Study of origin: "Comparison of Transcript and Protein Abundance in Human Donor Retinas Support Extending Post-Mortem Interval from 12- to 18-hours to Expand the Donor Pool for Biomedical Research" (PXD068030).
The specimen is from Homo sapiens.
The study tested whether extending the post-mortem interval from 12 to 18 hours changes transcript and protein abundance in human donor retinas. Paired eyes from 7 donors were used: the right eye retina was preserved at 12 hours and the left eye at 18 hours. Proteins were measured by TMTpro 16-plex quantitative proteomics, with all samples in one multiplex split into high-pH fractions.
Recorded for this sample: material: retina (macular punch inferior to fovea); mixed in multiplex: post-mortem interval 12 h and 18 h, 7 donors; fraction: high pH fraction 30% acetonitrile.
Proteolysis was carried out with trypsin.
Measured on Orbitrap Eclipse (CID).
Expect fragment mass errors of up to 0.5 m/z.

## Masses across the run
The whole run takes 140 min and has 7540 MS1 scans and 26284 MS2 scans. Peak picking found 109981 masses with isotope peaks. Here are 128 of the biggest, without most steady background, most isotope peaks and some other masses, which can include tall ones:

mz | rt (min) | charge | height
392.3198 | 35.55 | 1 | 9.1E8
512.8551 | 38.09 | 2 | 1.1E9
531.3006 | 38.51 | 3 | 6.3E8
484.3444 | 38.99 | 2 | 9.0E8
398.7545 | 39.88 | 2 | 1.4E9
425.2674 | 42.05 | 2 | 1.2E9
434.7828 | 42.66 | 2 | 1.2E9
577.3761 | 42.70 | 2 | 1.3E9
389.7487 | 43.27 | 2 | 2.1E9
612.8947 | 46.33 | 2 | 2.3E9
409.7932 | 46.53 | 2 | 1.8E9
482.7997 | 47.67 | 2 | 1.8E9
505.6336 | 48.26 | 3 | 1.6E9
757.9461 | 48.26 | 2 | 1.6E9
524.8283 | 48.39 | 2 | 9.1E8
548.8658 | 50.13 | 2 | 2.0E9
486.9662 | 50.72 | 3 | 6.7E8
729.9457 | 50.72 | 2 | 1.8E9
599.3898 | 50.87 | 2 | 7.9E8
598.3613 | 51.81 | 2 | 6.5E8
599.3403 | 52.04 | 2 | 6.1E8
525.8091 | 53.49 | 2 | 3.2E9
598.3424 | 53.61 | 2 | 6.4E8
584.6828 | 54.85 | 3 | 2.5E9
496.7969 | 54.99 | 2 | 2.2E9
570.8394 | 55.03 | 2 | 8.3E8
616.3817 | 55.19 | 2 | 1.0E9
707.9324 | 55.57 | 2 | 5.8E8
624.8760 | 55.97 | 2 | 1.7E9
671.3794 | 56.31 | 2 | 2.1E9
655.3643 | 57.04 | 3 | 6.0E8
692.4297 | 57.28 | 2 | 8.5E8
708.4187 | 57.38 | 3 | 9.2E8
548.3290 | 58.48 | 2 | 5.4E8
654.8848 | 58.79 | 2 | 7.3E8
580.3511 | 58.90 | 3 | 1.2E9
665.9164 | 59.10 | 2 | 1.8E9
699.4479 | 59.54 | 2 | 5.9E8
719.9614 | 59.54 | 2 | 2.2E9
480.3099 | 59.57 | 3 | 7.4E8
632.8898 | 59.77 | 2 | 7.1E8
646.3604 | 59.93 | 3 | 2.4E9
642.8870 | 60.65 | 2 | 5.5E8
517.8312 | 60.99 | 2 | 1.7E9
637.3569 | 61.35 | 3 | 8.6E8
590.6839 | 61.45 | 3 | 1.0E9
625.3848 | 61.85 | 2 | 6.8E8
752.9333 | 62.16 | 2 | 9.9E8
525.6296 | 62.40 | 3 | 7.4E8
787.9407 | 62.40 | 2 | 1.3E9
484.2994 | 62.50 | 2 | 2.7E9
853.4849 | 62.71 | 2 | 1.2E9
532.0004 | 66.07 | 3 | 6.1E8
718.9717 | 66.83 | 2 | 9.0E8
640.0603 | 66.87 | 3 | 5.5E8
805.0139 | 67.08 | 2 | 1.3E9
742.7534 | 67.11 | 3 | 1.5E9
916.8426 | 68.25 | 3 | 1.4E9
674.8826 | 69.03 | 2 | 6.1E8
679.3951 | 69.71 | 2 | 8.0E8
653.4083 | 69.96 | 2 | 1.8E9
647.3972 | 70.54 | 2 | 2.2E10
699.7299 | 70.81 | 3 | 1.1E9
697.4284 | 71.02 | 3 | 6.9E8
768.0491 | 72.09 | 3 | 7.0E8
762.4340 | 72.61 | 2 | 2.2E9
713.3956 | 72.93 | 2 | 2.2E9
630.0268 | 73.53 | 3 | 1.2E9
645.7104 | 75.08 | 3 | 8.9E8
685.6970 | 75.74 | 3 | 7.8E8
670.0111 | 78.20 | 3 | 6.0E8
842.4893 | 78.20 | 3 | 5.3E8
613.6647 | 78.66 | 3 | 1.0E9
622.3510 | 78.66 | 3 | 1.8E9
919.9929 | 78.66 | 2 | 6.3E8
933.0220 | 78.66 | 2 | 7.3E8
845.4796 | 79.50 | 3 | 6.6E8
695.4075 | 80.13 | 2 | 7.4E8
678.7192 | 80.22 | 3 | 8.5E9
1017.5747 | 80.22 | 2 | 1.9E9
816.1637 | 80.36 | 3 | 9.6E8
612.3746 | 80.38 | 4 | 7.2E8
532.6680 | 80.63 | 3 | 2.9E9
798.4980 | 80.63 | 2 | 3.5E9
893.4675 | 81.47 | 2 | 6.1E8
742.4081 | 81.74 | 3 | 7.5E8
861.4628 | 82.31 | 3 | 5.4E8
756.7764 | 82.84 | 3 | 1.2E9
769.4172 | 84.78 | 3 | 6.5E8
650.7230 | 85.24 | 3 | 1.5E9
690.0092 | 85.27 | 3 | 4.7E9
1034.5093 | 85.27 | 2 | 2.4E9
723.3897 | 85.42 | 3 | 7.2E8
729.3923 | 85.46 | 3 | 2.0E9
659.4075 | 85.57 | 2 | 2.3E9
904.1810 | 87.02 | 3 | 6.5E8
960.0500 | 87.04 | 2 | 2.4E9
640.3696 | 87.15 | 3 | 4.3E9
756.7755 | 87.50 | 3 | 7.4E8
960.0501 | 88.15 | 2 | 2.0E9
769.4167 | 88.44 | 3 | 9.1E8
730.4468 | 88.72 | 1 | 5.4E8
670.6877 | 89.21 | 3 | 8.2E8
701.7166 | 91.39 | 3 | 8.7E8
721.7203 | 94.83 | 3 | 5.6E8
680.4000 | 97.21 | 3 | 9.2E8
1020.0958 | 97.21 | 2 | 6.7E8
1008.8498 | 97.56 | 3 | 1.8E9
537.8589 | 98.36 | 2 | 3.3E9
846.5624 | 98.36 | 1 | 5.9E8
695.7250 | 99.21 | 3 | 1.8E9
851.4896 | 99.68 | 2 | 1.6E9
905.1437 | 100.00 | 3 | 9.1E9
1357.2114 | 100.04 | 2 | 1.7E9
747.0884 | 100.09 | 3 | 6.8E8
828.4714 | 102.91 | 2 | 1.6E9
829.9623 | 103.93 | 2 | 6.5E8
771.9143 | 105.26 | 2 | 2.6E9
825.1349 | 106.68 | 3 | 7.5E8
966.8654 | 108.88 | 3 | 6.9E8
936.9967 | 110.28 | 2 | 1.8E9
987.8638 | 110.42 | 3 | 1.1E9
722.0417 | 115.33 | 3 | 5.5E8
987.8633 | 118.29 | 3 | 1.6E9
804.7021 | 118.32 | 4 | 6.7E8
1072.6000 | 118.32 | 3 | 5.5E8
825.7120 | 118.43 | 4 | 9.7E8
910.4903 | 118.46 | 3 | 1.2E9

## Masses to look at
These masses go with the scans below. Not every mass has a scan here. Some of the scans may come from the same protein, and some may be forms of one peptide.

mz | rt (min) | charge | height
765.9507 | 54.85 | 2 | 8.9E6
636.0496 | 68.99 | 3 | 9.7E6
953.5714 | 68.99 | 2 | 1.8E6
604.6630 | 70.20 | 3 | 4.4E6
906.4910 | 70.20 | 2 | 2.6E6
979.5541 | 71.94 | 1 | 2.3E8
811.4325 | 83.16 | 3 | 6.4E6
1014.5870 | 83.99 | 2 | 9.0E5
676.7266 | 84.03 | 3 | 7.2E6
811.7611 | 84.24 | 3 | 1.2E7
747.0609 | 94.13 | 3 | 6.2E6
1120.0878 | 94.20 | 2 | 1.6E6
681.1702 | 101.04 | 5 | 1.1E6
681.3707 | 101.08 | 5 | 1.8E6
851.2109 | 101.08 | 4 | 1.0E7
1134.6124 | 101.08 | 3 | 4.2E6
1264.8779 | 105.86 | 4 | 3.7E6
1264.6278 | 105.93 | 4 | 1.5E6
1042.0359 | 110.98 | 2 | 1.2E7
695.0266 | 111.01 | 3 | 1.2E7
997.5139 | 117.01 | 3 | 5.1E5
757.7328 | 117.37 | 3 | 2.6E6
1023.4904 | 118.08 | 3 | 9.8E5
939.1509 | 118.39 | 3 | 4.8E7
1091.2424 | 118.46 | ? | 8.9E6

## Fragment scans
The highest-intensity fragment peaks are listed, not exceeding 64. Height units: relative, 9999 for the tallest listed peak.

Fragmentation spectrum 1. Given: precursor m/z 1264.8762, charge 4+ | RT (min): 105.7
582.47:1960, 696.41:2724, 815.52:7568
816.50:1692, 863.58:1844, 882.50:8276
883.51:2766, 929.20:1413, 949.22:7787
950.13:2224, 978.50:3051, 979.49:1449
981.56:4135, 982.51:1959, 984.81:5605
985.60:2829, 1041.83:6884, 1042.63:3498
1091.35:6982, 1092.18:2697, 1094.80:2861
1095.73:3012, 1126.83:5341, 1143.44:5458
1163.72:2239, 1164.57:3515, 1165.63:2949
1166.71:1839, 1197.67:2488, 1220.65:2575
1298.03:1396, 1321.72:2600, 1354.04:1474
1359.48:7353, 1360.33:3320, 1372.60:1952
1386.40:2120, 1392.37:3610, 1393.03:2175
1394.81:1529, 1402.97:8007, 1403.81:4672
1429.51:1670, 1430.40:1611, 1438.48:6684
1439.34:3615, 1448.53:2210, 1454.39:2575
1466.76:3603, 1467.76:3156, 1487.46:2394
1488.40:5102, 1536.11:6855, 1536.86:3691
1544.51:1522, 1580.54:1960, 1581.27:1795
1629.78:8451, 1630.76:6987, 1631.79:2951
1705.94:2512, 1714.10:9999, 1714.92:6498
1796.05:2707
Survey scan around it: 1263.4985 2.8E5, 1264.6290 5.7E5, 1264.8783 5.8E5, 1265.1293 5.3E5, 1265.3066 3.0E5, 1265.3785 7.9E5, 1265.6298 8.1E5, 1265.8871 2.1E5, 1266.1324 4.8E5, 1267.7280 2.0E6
Interpretation: [TMTpro]-VVSC[Carbamidomethyl]LDWSSQYPELLVASYNNNEDAPHEPDGVALVWNMK[TMTpro] at M+1
Match confidence: low, 55%
Other possibilities: [TMTpro]-VVSC[Carbamidomethyl]LDWSSQYPELLVASYN[Deamidated]NNEDAPHEPDGVALVWNMK[TMTpro] - very low, 20%; [TMTpro]-VVSC[Carbamidomethyl]LDWSSQYPELLVASYNN[Deamidated]NEDAPHEPDGVALVWNMK[TMTpro] - very low, 10%; [TMTpro]-VVSC[Carbamidomethyl]LDWSSQYPELLVASYNNN[Deamidated]EDAPHEPDGVALVWNMK[TMTpro] - very low, 5%
Either deamidation, or the instrument picked a heavier isotope.
Protein: Isoform 2B of Cytoplasmic dynein 1 intermediate chain 2 (DYNC1I2, Q13409-2) (or a close relative)
Labelled peaks under the best match:
y2 +MK[TMTpro] 582.47
y3 +N 696.41
y4 +W 882.50
y5 +V 981.56
y9 1321.72
y14(2+) 949.22
y18(2+) 1163.72
y19(2+) +N 1220.65
y21(2+) +YN 1359.48
y22(2+) +S 1402.97
y23(2+) +A 1438.48
y25(2+) +LV 1544.51
y28(2+) +PEL 1714.10
y32(3+) 1298.03
b5 863.58
b6 +D 978.50
b7 +W 1164.57
b10 +SSQ 1466.76
b11 +Y 1629.78
b23(2+) 1487.46
b25(2+) +DA 1580.54
y4 isotope 883.51
b6 isotope 979.49
y5 isotope 982.51
b10 isotope 1467.76
b11 isotope 1630.76

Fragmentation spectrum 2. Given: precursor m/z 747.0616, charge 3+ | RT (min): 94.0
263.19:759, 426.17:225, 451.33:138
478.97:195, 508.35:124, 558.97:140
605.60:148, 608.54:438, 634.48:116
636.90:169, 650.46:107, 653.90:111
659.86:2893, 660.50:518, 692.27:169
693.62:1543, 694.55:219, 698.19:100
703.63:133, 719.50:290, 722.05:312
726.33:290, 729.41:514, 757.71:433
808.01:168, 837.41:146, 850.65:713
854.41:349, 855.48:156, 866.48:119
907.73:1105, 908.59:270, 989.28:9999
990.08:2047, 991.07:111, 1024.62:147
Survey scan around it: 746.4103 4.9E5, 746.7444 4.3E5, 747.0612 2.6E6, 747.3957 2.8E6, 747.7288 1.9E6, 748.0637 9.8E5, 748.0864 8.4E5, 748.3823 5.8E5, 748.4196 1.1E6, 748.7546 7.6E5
Interpretation: [TMTpro]-REPLGVC[Carbamidomethyl]VGIGAWNYPF
Match confidence: high, 99%
Protein: 4-trimethylaminobutyraldehyde dehydrogenase (ALDH9A1, P49189)
Labelled peaks:
y2 +PF 263.19
y3 +Y 426.17
y5 +WN 726.33
y7 +GA 854.41
b8(2+) 608.54
b10(2+) +GI 693.62
b11(2+) +G 722.05
b12(2+) +A 757.71
b13(2+) +W 850.65
b14(2+) +N 907.73
b15(2+) +Y 989.28
y7 isotope 855.48

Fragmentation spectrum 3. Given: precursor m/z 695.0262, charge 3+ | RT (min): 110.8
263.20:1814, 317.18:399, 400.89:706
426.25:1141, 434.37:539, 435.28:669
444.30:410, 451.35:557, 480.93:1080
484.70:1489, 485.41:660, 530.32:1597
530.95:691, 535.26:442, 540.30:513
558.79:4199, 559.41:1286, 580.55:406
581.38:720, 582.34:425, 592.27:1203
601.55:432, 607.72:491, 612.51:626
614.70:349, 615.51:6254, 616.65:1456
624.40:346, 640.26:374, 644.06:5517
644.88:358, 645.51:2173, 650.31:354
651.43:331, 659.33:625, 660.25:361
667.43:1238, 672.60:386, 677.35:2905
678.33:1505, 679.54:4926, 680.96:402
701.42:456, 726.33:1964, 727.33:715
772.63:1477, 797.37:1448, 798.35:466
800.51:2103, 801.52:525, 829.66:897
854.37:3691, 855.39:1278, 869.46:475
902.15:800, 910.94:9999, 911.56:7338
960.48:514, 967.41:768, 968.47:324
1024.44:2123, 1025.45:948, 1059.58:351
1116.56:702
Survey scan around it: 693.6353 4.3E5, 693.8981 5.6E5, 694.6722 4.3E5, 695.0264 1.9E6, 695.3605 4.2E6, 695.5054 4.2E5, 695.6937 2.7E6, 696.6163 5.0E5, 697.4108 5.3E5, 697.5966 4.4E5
Compared with scan 2, the neutral mass is about 156.11 Da lighter. Shared peaks include scan 2's y2, y3, y5 and y7. Shifted by that mass, divided by the ion's charge: that scan's b8(2+) to 530.32 (b7(2+) here), b10(2+) to 615.51 (b9(2+) here), b11(2+) to 644.06 (b10(2+) here), b12(2+) to 679.54 (b11(2+) here), b13(2+) to 772.63 (b12(2+) here).
Interpretation: [TMTpro]-EPLGVC[Carbamidomethyl]VGIGAWNYPF
Match confidence: high, 99%
Protein: 4-trimethylaminobutyraldehyde dehydrogenase (ALDH9A1, P49189)
Labelled peaks:
y2 +PF 263.20
y3 +Y 426.25
y4 +N 540.30
y5 +W 726.33
y6 +A 797.37
y7 +G 854.37
y8 +I 967.41
y9 +G 1024.44
b1 +[TMTpro]-E 434.37
b4 +PLG 701.42
b5 +V 800.51
b6 +C[Carbamidomethyl] 960.48
b6(2+) 480.93
b7 +V 1059.58
b7(2+) 530.32
b8 +G 1116.56
b8(2+) 558.79
b9(2+) +I 615.51
b10(2+) +G 644.06
b11(2+) +A 679.54
b12(2+) +W 772.63
b13(2+) +N 829.66
b14(2+) +Y 910.94
b14-18(2+) 902.15
y5 isotope 727.33
y6 isotope 798.35
b5 isotope 801.52
y7 isotope 855.39
y8 isotope 968.47
y9 isotope 1025.45

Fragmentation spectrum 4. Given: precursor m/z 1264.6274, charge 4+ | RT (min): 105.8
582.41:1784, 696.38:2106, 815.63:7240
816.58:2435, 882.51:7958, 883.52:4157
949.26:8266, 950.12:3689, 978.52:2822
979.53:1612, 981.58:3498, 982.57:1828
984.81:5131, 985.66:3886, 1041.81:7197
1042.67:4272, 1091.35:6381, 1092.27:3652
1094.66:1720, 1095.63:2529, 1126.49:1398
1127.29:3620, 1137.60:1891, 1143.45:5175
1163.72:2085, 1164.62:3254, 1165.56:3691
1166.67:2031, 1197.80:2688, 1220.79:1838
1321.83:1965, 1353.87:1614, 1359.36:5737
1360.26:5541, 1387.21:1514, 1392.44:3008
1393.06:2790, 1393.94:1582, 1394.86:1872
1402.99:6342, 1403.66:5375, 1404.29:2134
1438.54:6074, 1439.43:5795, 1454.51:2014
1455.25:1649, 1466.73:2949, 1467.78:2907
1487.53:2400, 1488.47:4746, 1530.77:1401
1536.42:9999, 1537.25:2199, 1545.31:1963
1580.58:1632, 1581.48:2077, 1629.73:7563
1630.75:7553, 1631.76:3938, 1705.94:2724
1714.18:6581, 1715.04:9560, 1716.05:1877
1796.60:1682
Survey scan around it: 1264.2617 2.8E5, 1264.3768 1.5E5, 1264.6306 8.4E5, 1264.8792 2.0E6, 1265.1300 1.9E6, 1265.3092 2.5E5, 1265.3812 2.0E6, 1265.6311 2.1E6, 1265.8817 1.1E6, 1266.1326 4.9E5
Interpretation: [TMTpro]-VVSC[Carbamidomethyl]LDWSSQYPELLVASYNNNEDAPHEPDGVALVWNMK[TMTpro]
Match confidence: high, 99%
Protein: Isoform 2B of Cytoplasmic dynein 1 intermediate chain 2 (DYNC1I2, Q13409-2) (or a close relative)
Labelled peaks:
y2 +MK[TMTpro] 582.41
y3 +N 696.38
y4 +W 882.51
y5 +V 981.58
y6 +L 1094.66
y7 +A 1165.56
y9 +GV 1321.83
y14(2+) 949.26
y18(2+) 1163.72
y19(2+) +N 1220.79
y21(2+) +YN 1359.36
y22(2+) +S 1402.99
y23(2+) +A 1438.54
y28(2+) 1714.18
b6 978.52
b7 +W 1164.62
b10 +SSQ 1466.73
b11 +Y 1629.73
b25(2+) 1580.58
y24(2+) or b23(2+) 1487.53
y4 isotope 883.52
b6 isotope 979.53
y5 isotope 982.57
y7 isotope 1166.67
b10 isotope 1467.78
b11 isotope 1630.75

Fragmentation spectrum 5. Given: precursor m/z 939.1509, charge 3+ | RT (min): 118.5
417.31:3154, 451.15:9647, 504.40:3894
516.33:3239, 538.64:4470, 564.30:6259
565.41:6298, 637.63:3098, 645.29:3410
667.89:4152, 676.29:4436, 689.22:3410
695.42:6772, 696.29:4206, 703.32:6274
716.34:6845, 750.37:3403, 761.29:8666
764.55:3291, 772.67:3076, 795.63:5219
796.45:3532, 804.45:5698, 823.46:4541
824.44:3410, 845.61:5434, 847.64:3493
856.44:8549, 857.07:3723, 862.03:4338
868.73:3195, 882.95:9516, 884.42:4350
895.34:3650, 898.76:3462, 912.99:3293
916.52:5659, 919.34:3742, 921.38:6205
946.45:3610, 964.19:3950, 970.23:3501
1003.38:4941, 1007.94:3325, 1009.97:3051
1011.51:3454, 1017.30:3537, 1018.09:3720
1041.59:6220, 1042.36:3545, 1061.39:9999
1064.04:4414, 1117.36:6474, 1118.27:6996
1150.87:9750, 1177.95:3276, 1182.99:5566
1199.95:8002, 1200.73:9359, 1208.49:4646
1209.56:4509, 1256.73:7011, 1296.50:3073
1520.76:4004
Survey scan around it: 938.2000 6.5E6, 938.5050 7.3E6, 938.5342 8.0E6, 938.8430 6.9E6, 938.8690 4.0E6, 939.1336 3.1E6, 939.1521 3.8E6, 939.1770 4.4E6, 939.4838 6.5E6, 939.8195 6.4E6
Interpretation: [TMTpro]-EEIFGPVMSILSFDTEAEVLER
Match confidence: high, 99%
Protein: 4-trimethylaminobutyraldehyde dehydrogenase (ALDH9A1, P49189)
Labelled peaks:
y3 +LER 417.31
y4 +V 516.33
y5 +E 645.29
y6 +A 716.34
y7 +E 845.61
y8 +T 946.45
y9 +D 1061.39
y10 +F 1208.49
b3 +[TMTpro]-EEI 676.29
b4 +F 823.46
b11 1520.76
b12(2+) +S 804.45
b18(2+) 1150.87
b19(2+) +V 1199.95
b20(2+) +L 1256.73
y13(2+) or b11(2+) 761.29

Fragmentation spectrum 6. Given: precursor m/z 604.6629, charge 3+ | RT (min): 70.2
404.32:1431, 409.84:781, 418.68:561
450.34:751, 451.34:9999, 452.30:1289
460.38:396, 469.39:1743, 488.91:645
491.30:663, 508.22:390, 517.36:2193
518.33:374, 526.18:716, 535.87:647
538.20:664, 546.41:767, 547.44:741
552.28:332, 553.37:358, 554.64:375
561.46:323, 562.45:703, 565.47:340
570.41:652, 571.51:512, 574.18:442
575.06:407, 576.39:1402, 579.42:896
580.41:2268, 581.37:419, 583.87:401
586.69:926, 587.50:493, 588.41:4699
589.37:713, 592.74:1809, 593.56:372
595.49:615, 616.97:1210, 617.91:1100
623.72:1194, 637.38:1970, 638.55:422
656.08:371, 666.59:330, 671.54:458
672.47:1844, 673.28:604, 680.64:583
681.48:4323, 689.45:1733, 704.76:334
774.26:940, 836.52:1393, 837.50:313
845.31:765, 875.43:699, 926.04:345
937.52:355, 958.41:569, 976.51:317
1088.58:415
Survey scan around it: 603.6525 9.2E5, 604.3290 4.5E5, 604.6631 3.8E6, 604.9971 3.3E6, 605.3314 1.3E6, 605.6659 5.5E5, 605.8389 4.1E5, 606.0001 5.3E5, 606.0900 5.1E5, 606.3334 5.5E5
Interpretation: [TMTpro]-VIATFTC[Trioxidation]SGEK[TMTpro]
Match confidence: fairly high, 90%
Protein: 4-trimethylaminobutyraldehyde dehydrogenase (ALDH9A1, P49189)
Labelled peaks:
y1 +K[TMTpro] 451.34
y2 +E 580.41
y3 +G 637.38
y5 +C[Trioxidation]S 875.43
y6 +T 976.51
y6(2+) 488.91
b1 +[TMTpro]-V 404.32
b2 +I 517.36
b4 +AT 689.45
b5 +F 836.52
b6 +T 937.52
b6(2+) 469.39
b7 +C[Trioxidation] 1088.58
b9(2+) +SG 616.97
b10(2+) +E 681.48
b3-18 570.41
b8-18(2+) 579.42
b3 or b8(2+) 588.41
b10-18(2+) or b4-17 672.47
y1 isotope 452.30
b2 isotope 518.33
y2 isotope 581.37
y3 isotope 638.55
b5 isotope 837.50

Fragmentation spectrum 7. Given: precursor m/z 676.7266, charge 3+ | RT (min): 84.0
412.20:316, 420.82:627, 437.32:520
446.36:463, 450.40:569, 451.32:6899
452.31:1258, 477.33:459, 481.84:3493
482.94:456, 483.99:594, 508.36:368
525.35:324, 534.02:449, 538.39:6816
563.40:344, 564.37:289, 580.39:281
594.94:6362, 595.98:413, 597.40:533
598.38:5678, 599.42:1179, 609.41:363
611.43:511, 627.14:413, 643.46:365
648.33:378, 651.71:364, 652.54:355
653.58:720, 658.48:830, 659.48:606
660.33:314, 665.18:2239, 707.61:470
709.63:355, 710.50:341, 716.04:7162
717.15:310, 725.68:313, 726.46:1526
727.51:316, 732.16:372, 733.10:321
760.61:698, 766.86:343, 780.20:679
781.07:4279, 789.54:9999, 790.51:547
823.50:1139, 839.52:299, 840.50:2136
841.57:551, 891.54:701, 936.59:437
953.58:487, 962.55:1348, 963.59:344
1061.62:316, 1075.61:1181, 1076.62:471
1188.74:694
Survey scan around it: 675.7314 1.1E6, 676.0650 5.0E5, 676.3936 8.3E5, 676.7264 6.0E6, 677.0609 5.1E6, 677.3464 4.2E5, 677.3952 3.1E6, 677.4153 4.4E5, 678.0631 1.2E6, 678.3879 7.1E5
Interpretation: [TMTpro]-EDQTLALLNQFK[TMTpro]
Match confidence: high, 99%
Protein: Spliceosome-associated protein CWC27 homolog (CWC27, Q6UX04)
Labelled peaks:
y1 +K[TMTpro] 451.32
y2 +F 598.38
y3 +Q 726.46
y4 +N 840.50
y5 +L 953.58
y6(2+) +L 534.02
b5 891.54
b6 +A 962.55
b6(2+) 481.84
b7 +L 1075.61
b7(2+) 538.39
b8 +L 1188.74
b8(2+) 594.94
b10(2+) +NQ 716.04
b11(2+) +F 789.54
y2-18 580.39
y4-17 823.50
y5-17 936.59
y1 isotope 452.31
y2 isotope 599.42
y3 isotope 727.51
y4 isotope 841.57
b6 isotope 963.59
b7 isotope 1076.62

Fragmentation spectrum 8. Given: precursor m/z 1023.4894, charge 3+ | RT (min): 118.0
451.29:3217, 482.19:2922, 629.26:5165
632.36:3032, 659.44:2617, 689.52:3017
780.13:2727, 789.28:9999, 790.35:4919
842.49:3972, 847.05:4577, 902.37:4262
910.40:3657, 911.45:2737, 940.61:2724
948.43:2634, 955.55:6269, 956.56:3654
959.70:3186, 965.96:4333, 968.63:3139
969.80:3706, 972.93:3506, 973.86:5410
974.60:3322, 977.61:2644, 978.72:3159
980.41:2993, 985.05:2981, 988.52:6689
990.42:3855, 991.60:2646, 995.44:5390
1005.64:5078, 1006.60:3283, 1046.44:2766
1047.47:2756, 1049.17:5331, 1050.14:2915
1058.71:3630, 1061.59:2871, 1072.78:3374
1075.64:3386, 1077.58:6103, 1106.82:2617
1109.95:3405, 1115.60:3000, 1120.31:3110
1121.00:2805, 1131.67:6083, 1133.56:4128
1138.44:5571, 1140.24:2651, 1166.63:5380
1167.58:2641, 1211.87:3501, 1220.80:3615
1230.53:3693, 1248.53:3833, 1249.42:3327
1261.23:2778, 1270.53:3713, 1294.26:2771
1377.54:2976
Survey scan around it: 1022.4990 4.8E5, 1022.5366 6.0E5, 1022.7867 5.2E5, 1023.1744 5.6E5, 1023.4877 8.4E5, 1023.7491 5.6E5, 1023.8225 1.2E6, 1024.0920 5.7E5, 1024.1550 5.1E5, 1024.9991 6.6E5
Interpretation: [TMTpro]-VLDPLLC[Carbamidomethyl]DFLDSQDSGSLC[Carbamidomethyl]FC[Carbamidomethyl]FR
Match confidence: high, 99%
Protein: TBC1 domain family member 17 (TBC1D17, Q9HA65)
Labelled peaks:
y3 +C[Carbamidomethyl]FR 482.19
y4 +F 629.26
y5 +C[Carbamidomethyl] 789.28
y6 +L 902.37
y8 +GS 1046.44
y9 +S 1133.56
y10 +D 1248.53
y16(2+) 977.61
b3 +[TMTpro]-VLD 632.36
b5 +PL 842.49
b6 +L 955.55
b7 +C[Carbamidomethyl] 1115.60
b12(2+) 847.05
b14(2+) +QD 968.63
b19(2+) 1220.80
b20(2+) +F 1294.26
b18-18(2+) 1131.67
y5 isotope 790.35
b6 isotope 956.56
y10 isotope 1249.42

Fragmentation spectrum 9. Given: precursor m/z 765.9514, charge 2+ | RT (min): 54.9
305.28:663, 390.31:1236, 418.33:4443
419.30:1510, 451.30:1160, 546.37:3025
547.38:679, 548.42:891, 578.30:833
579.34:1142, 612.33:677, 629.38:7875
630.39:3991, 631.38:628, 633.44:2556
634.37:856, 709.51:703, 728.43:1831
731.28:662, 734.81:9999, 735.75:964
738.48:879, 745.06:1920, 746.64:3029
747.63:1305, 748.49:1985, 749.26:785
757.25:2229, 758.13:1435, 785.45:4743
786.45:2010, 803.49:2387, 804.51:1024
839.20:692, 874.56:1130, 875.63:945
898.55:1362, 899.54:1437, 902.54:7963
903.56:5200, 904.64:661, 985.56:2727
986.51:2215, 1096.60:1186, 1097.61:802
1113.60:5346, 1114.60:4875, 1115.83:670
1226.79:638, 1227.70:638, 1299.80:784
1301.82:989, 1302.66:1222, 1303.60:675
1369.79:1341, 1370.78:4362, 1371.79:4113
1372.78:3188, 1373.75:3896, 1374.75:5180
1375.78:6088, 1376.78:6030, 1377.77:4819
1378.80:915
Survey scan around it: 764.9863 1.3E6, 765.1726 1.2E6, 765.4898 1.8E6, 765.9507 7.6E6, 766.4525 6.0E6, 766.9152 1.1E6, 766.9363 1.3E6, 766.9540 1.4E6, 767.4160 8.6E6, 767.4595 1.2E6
Interpretation: [TMTpro]-LQSLGVPGAAASR
Match confidence: high, 99%
Protein: Magnesium-dependent phosphatase 1 (MDP1, Q86V88)
Labelled peaks:
y7 629.38
y8 +V 728.43
y9 +G 785.45
y10 +L 898.55
y11 +S 985.56
y12 +Q 1113.60
b1 +[TMTpro]-L 418.33
b2 +Q 546.37
b3 +S 633.44
b4 +L 746.64
b5 +G 803.49
b6 +V 902.54
y7-17 612.33
y12-17 1096.60
y12-18(2+) 548.42
a1 390.31
a6 874.56
precursor-18(2+) 757.25
b1 isotope 419.30
b2 isotope 547.38
y7 isotope 630.39
b3 isotope 634.37
b4 isotope 747.63
b5 isotope 804.51
b6 isotope 903.56
y12-17 isotope 1097.61

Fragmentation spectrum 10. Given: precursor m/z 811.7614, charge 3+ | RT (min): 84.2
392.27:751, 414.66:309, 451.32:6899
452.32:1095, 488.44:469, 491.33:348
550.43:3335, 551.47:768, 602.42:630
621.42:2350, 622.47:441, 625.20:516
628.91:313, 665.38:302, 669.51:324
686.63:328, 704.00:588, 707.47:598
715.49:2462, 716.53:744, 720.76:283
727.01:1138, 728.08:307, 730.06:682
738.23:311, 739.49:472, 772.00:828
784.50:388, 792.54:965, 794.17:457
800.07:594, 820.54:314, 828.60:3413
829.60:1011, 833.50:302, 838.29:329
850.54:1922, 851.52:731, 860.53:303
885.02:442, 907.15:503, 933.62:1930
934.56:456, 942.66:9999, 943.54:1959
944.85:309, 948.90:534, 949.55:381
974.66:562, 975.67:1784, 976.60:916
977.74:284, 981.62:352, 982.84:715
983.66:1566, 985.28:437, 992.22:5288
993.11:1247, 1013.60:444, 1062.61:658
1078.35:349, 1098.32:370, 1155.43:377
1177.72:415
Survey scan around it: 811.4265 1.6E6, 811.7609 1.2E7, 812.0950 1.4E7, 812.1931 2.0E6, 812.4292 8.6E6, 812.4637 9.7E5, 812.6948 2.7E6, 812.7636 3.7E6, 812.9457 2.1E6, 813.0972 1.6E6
Interpretation: [TMTpro]-SPLIIFSDC[Carbamidomethyl]DMNN[Deamidated]AVK[TMTpro]
Match confidence: low, 60%
Other possibilities: [TMTpro]-SPLIIFSDC[Carbamidomethyl]DMN[Deamidated]NAVK[TMTpro] - low, 40%
The fragments leave the site open.
Protein: 4-trimethylaminobutyraldehyde dehydrogenase (ALDH9A1, P49189)
Labelled peaks under the best match:
y1 +K[TMTpro] 451.32
y2 +V 550.43
y3 +A 621.42
y5 +NN[Deamidated] 850.54
y6 +M 981.62
y6(2+) 491.33
y8(2+) +C[Carbamidomethyl]D 628.91
y10(2+) +SD 730.06
b1 +[TMTpro]-S 392.27
b3 +PL 602.42
b4 +I 715.49
b5 +I 828.60
b6 +F 975.67
b7 +S 1062.61
b8 +D 1177.72
b9(2+) +C[Carbamidomethyl] 669.51
b10(2+) +D 727.01
b11(2+) +M 792.54
b14(2+) +NN[Deamidated]A 942.66
b15(2+) +V 992.22
y5-17 833.50
b14-18(2+) 933.62
y1 isotope 452.32
y2 isotope 551.47
y3 isotope 622.47
b4 isotope 716.53
b5 isotope 829.60
y5 isotope 851.52
b6 isotope 976.60

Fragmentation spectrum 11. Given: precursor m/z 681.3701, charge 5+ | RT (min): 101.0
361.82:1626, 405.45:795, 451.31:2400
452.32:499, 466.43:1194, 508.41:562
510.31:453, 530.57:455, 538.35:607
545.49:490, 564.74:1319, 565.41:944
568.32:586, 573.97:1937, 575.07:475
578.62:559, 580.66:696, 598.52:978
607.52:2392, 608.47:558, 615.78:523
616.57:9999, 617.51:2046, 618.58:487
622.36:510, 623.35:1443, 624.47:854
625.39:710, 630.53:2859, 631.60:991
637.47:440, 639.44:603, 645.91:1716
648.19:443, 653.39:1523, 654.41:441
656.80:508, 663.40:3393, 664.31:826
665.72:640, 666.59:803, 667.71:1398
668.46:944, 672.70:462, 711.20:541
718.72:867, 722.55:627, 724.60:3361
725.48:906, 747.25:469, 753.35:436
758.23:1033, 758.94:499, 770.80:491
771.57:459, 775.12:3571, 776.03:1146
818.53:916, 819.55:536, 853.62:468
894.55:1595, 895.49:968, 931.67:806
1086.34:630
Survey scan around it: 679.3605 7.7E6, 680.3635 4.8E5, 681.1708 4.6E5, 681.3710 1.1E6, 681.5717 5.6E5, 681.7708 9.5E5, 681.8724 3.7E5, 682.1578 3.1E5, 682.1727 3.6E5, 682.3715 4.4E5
Interpretation: [TMTpro]-EAEALLQSMGLTPESPIVPPPMSPSSK[TMTpro] at M+1
Match confidence: fairly high, 90%
Protein: Isoform 2B of Cytoplasmic dynein 1 intermediate chain 2 (DYNC1I2, Q13409-2)
Labelled peaks:
y1 +K[TMTpro] 451.31
y2 +S 538.35
y4(2+) +PS 361.82
y9(2+) 616.57
b5 818.53
b6(2+) +L 466.43
b11(2+) 724.60
b12(2+) +T 775.12
b15(2+) or b6 931.67
y1 isotope 452.32
b5 isotope 819.55

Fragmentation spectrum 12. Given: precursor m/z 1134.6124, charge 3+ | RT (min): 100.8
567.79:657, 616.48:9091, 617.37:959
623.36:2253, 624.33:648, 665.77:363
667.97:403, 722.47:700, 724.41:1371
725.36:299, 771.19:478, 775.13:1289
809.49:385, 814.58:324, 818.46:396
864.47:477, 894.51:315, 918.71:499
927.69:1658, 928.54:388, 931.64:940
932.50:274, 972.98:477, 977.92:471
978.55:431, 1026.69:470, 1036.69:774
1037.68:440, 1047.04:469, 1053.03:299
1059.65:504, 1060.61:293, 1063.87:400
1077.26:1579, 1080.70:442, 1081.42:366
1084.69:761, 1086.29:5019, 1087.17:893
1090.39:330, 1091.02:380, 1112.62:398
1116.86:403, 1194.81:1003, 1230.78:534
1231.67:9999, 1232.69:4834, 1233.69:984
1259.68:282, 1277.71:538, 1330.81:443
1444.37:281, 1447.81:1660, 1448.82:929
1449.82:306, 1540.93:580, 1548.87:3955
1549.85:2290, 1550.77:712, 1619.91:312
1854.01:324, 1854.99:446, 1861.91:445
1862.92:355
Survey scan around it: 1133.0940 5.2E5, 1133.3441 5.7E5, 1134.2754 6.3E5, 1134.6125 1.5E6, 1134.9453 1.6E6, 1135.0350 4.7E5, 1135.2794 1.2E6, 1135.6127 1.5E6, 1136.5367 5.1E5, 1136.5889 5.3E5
Interpretation: [TMTpro]-EAEALLQSMGLTPESPIVPPPMSPSSK[TMTpro]
Match confidence: high, 99%
Protein: Isoform 2B of Cytoplasmic dynein 1 intermediate chain 2 (DYNC1I2, Q13409-2)
Labelled peaks:
y4 722.47
y5 +S 809.49
y9 1231.67
y9(2+) 616.48
y10 +V 1330.81
y12 +PI 1540.93
y15 +PES 1854.01
y15(2+) 927.69
b5 818.46
b7 +LQ 1059.65
b9 +SM 1277.71
b11 +GL 1447.81
b11(2+) 724.41
b12 +T 1548.87
b12(2+) 775.13
b15 +PES 1861.91
b17(2+) +PI 1036.69
b18(2+) +V 1086.29
b9-18 1259.68
b18-18(2+) 1077.26
b6 or b15(2+) 931.64
b7 isotope 1060.61
y9 isotope 1232.69
b11 isotope 1448.82
b12 isotope 1549.85
y15 isotope 1854.99
b15 isotope 1862.92

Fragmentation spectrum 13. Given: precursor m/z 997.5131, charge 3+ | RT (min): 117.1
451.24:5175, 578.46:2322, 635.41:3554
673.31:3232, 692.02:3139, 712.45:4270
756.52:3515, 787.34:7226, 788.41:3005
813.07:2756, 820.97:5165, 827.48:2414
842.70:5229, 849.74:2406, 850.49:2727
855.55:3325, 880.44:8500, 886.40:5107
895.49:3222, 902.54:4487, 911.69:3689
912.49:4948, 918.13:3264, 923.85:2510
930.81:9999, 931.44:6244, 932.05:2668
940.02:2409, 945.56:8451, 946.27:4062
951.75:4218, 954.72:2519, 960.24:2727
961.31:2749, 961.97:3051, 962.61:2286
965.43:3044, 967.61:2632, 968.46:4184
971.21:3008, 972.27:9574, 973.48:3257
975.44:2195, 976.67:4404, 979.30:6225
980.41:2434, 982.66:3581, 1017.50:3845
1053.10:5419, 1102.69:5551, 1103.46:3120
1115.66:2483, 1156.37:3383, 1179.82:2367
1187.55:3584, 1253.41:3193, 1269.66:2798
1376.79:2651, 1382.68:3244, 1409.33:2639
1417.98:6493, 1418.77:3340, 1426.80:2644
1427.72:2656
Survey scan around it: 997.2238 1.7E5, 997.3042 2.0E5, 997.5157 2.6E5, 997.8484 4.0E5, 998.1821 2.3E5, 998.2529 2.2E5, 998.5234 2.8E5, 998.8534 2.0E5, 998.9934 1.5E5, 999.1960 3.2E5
Interpretation: [TMTpro]-FDTNINFLLEEYGIMVNNDAVVR
Match confidence: fairly high, 90%
Protein: Intraflagellar transport protein 52 homolog (IFT52, Q9Y366)
Labelled peaks:
y6 673.31
y7 +N 787.34
y8 +V 886.40
y9 +M 1017.50
y11 +GI 1187.55
y16(2+) 918.13
b5 895.49
b7 +NF 1156.37
b8 +L 1269.66
b9 +L 1382.68
b11(2+) +EE 820.97
b12(2+) +Y 902.54
b13(2+) +G 930.81
b15(2+) +IM 1053.10
b16(2+) +V 1102.69
y7 isotope 788.41

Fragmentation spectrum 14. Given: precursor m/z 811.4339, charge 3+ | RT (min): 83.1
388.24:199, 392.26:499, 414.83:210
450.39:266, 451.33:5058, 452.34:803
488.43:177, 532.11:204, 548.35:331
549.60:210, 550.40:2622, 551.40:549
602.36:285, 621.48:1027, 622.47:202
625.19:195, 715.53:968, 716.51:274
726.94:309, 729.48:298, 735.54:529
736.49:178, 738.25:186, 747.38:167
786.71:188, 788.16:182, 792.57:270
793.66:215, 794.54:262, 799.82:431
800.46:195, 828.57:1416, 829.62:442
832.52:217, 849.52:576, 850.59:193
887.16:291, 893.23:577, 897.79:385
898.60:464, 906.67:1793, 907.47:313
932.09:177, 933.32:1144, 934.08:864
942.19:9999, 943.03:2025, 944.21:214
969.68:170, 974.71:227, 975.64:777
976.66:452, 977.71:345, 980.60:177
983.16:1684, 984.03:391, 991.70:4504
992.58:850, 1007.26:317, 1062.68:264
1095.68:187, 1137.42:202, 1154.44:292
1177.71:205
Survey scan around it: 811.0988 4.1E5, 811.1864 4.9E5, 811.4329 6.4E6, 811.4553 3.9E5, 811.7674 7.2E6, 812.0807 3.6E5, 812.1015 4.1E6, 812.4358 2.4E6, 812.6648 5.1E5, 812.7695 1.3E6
Interpretation: [TMTpro]-SPLIIFSDC[Carbamidomethyl]DMNNAVK[TMTpro]
Match confidence: high, 99%
Protein: 4-trimethylaminobutyraldehyde dehydrogenase (ALDH9A1, P49189)
Labelled peaks:
y1 +K[TMTpro] 451.33
y2 +V 550.40
y3 +A 621.48
y4 +N 735.54
y5 +N 849.52
y6 +M 980.60
y7(2+) +D 548.35
y10(2+) +SDC[Carbamidomethyl] 729.48
b1 +[TMTpro]-S 392.26
b3 +PL 602.36
b4 +I 715.53
b5 +I 828.57
b6 +F 975.64
b7 +S 1062.68
b8 +D 1177.71
b10(2+) +C[Carbamidomethyl]D 726.94
b11(2+) +M 792.57
b13(2+) +NN 906.67
b14(2+) +A 942.19
b15(2+) +V 991.70
y5-17 832.52
y1 isotope 452.34
y2 isotope 551.40
y3 isotope 622.47
b4 isotope 716.51
y4 isotope 736.49
b5 isotope 829.62
y5 isotope 850.59
b6 isotope 976.66

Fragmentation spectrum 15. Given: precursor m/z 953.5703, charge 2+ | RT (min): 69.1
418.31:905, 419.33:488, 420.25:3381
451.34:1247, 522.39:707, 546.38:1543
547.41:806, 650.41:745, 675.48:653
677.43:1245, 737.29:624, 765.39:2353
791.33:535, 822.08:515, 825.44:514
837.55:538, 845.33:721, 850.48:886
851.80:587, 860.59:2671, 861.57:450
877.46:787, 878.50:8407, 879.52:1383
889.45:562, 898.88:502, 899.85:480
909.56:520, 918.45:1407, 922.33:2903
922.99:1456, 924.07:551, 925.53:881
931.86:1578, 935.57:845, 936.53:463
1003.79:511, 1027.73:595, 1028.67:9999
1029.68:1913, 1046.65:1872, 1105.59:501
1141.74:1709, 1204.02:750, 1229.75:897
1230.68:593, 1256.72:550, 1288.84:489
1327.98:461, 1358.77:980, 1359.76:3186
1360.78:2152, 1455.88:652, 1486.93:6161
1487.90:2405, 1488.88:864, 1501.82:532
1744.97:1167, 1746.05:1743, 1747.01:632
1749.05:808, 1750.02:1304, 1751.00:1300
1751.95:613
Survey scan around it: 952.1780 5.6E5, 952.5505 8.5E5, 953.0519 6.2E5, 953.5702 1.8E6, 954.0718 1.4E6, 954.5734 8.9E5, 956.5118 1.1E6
Interpretation: [TMTpro]-DPTFIPAPIQAK[TMTpro]
Match confidence: high, 99%
Protein: Angiotensinogen (AGT, P01019)
Labelled peaks:
y1 +K[TMTpro] 451.34
y2 +A 522.39
y3 +Q 650.41
y5 +PI 860.59
y7 +PA 1028.67
y8 +I 1141.74
y9 +F 1288.84
y11 +PT 1486.93
b1 +[TMTpro]-D 420.25
b4 +PTF 765.39
b5 +I 878.50
b7 +PA 1046.65
b9 +PI 1256.72
b11 +QA 1455.88
a4 737.29
a5 850.48
y5 isotope 861.57
b5 isotope 879.52
y7 isotope 1029.68
y11 isotope 1487.90

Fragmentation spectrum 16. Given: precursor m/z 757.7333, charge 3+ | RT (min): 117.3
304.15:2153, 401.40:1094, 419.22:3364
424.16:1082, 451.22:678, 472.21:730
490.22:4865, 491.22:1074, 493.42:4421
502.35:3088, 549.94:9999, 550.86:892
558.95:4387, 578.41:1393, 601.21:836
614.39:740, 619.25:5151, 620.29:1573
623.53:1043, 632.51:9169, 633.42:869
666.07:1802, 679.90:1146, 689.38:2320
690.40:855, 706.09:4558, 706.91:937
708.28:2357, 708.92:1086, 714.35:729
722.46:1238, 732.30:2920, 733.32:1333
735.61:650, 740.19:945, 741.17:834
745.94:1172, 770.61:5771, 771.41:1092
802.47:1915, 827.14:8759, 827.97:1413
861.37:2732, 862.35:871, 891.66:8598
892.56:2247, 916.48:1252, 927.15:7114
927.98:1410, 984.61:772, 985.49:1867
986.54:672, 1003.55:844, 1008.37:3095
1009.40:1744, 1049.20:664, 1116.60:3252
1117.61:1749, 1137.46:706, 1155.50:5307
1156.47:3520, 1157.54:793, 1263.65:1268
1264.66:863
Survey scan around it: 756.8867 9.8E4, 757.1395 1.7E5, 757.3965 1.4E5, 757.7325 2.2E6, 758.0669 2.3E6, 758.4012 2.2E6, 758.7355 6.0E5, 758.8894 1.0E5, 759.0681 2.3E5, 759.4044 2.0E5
Interpretation: [TMTpro]-VGEVLNSIFFELEADER
Match confidence: high, 99%
Protein: Angiotensinogen (AGT, P01019)
Labelled peaks:
y2 +ER 304.15
y3 +D 419.22
y4 +A 490.22
y5 +E 619.25
y6 +L 732.30
y7 +E 861.37
y8 +F 1008.37
y9 +F 1155.50
y9(2+) 578.41
y12(2+) +NSI 735.61
b4 689.38
b5 +L 802.47
b6 +N 916.48
b7 +S 1003.55
b8 +I 1116.60
b8(2+) 558.95
b9 +F 1263.65
b9(2+) 632.51
b10(2+) +F 706.09
b11(2+) +E 770.61
b12(2+) +L 827.14
b13(2+) +E 891.66
b14(2+) +A 927.15
b15(2+) +D 984.61
b16(2+) +E 1049.20
y4-18 472.21
y5-18 601.21
y6-18 714.35
y9-18 1137.46
b7-18 985.49
b8-18(2+) 549.94
b9-18(2+) 623.53
y4 isotope 491.22
y5 isotope 620.29
b4 isotope 690.40
y6 isotope 733.32
y7 isotope 862.35
y8 isotope 1009.40
b8 isotope 1117.61
y9 isotope 1156.47
b9 isotope 1264.66

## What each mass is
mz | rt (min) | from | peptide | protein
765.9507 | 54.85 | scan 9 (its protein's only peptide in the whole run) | [TMTpro]-LQSLGVPGAAASR | MDP1 (rests on one peptide)
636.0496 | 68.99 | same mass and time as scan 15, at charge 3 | [TMTpro]-DPTFIPAPIQAK[TMTpro] | AGT
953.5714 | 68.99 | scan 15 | [TMTpro]-DPTFIPAPIQAK[TMTpro] | AGT
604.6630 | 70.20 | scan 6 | [TMTpro]-VIATFTC[Trioxidation]SGEK[TMTpro] | ALDH9A1
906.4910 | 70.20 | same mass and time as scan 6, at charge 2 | [TMTpro]-VIATFTC[Trioxidation]SGEK[TMTpro] | ALDH9A1
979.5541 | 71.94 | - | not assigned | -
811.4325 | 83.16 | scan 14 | [TMTpro]-SPLIIFSDC[Carbamidomethyl]DMNNAVK[TMTpro] | ALDH9A1
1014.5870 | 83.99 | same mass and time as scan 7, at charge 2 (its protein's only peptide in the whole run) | [TMTpro]-EDQTLALLNQFK[TMTpro] | CWC27 (rests on one peptide)
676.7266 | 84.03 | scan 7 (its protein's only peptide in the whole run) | [TMTpro]-EDQTLALLNQFK[TMTpro] | CWC27 (rests on one peptide)
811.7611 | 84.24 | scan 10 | [TMTpro]-SPLIIFSDC[Carbamidomethyl]DMNN[Deamidated]AVK[TMTpro] (site uncertain) | ALDH9A1
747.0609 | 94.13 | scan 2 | [TMTpro]-REPLGVC[Carbamidomethyl]VGIGAWNYPF | ALDH9A1
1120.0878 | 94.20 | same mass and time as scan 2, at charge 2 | [TMTpro]-REPLGVC[Carbamidomethyl]VGIGAWNYPF | ALDH9A1
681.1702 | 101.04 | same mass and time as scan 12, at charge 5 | [TMTpro]-EAEALLQSMGLTPESPIVPPPMSPSSK[TMTpro] | DYNC1I2
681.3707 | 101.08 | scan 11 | [TMTpro]-EAEALLQSMGLTPESPIVPPPMSPSSK[TMTpro] at M+1 | DYNC1I2
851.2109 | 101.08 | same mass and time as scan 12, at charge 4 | [TMTpro]-EAEALLQSMGLTPESPIVPPPMSPSSK[TMTpro] | DYNC1I2
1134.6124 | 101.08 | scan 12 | [TMTpro]-EAEALLQSMGLTPESPIVPPPMSPSSK[TMTpro] | DYNC1I2
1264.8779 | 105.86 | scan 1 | [TMTpro]-VVSC[Carbamidomethyl]LDWSSQYPELLVASYNNNEDAPHEPDGVALVWNMK[TMTpro] at M+1 (uncertain) | DYNC1I2 (or a close relative)
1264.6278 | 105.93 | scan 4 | [TMTpro]-VVSC[Carbamidomethyl]LDWSSQYPELLVASYNNNEDAPHEPDGVALVWNMK[TMTpro] | DYNC1I2 (or a close relative)
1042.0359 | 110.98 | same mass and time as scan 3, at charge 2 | [TMTpro]-EPLGVC[Carbamidomethyl]VGIGAWNYPF | ALDH9A1
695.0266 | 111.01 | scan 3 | [TMTpro]-EPLGVC[Carbamidomethyl]VGIGAWNYPF | ALDH9A1
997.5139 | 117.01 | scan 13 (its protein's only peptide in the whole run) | [TMTpro]-FDTNINFLLEEYGIMVNNDAVVR | IFT52 (rests on one peptide)
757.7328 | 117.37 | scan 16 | [TMTpro]-VGEVLNSIFFELEADER | AGT
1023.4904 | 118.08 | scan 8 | [TMTpro]-VLDPLLC[Carbamidomethyl]DFLDSQDSGSLC[Carbamidomethyl]FC[Carbamidomethyl]FR | TBC1D17
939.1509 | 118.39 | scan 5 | [TMTpro]-EEIFGPVMSILSFDTEAEVLER | ALDH9A1
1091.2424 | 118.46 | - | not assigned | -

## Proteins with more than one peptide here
- Scans 1, 4, 11 and 12: 2 peptides of Isoform 2B of Cytoplasmic dynein 1 intermediate chain 2 (DYNC1I2, Q13409-2). These scans cover residues 59-85 and 275-313 of its 632 residues. 1 of the peptides could also come from a close relative.
- Scans 2, 3, 5, 6, 10 and 14: 5 peptides of 4-trimethylaminobutyraldehyde dehydrogenase (ALDH9A1, P49189). These scans cover residues 39-49, 144-160, 259-274 and 390-411 of its 494 residues.
- Scans 15 and 16: 2 peptides of Angiotensinogen (AGT, P01019). These scans cover residues 55-66 and 412-428 of its 476 residues.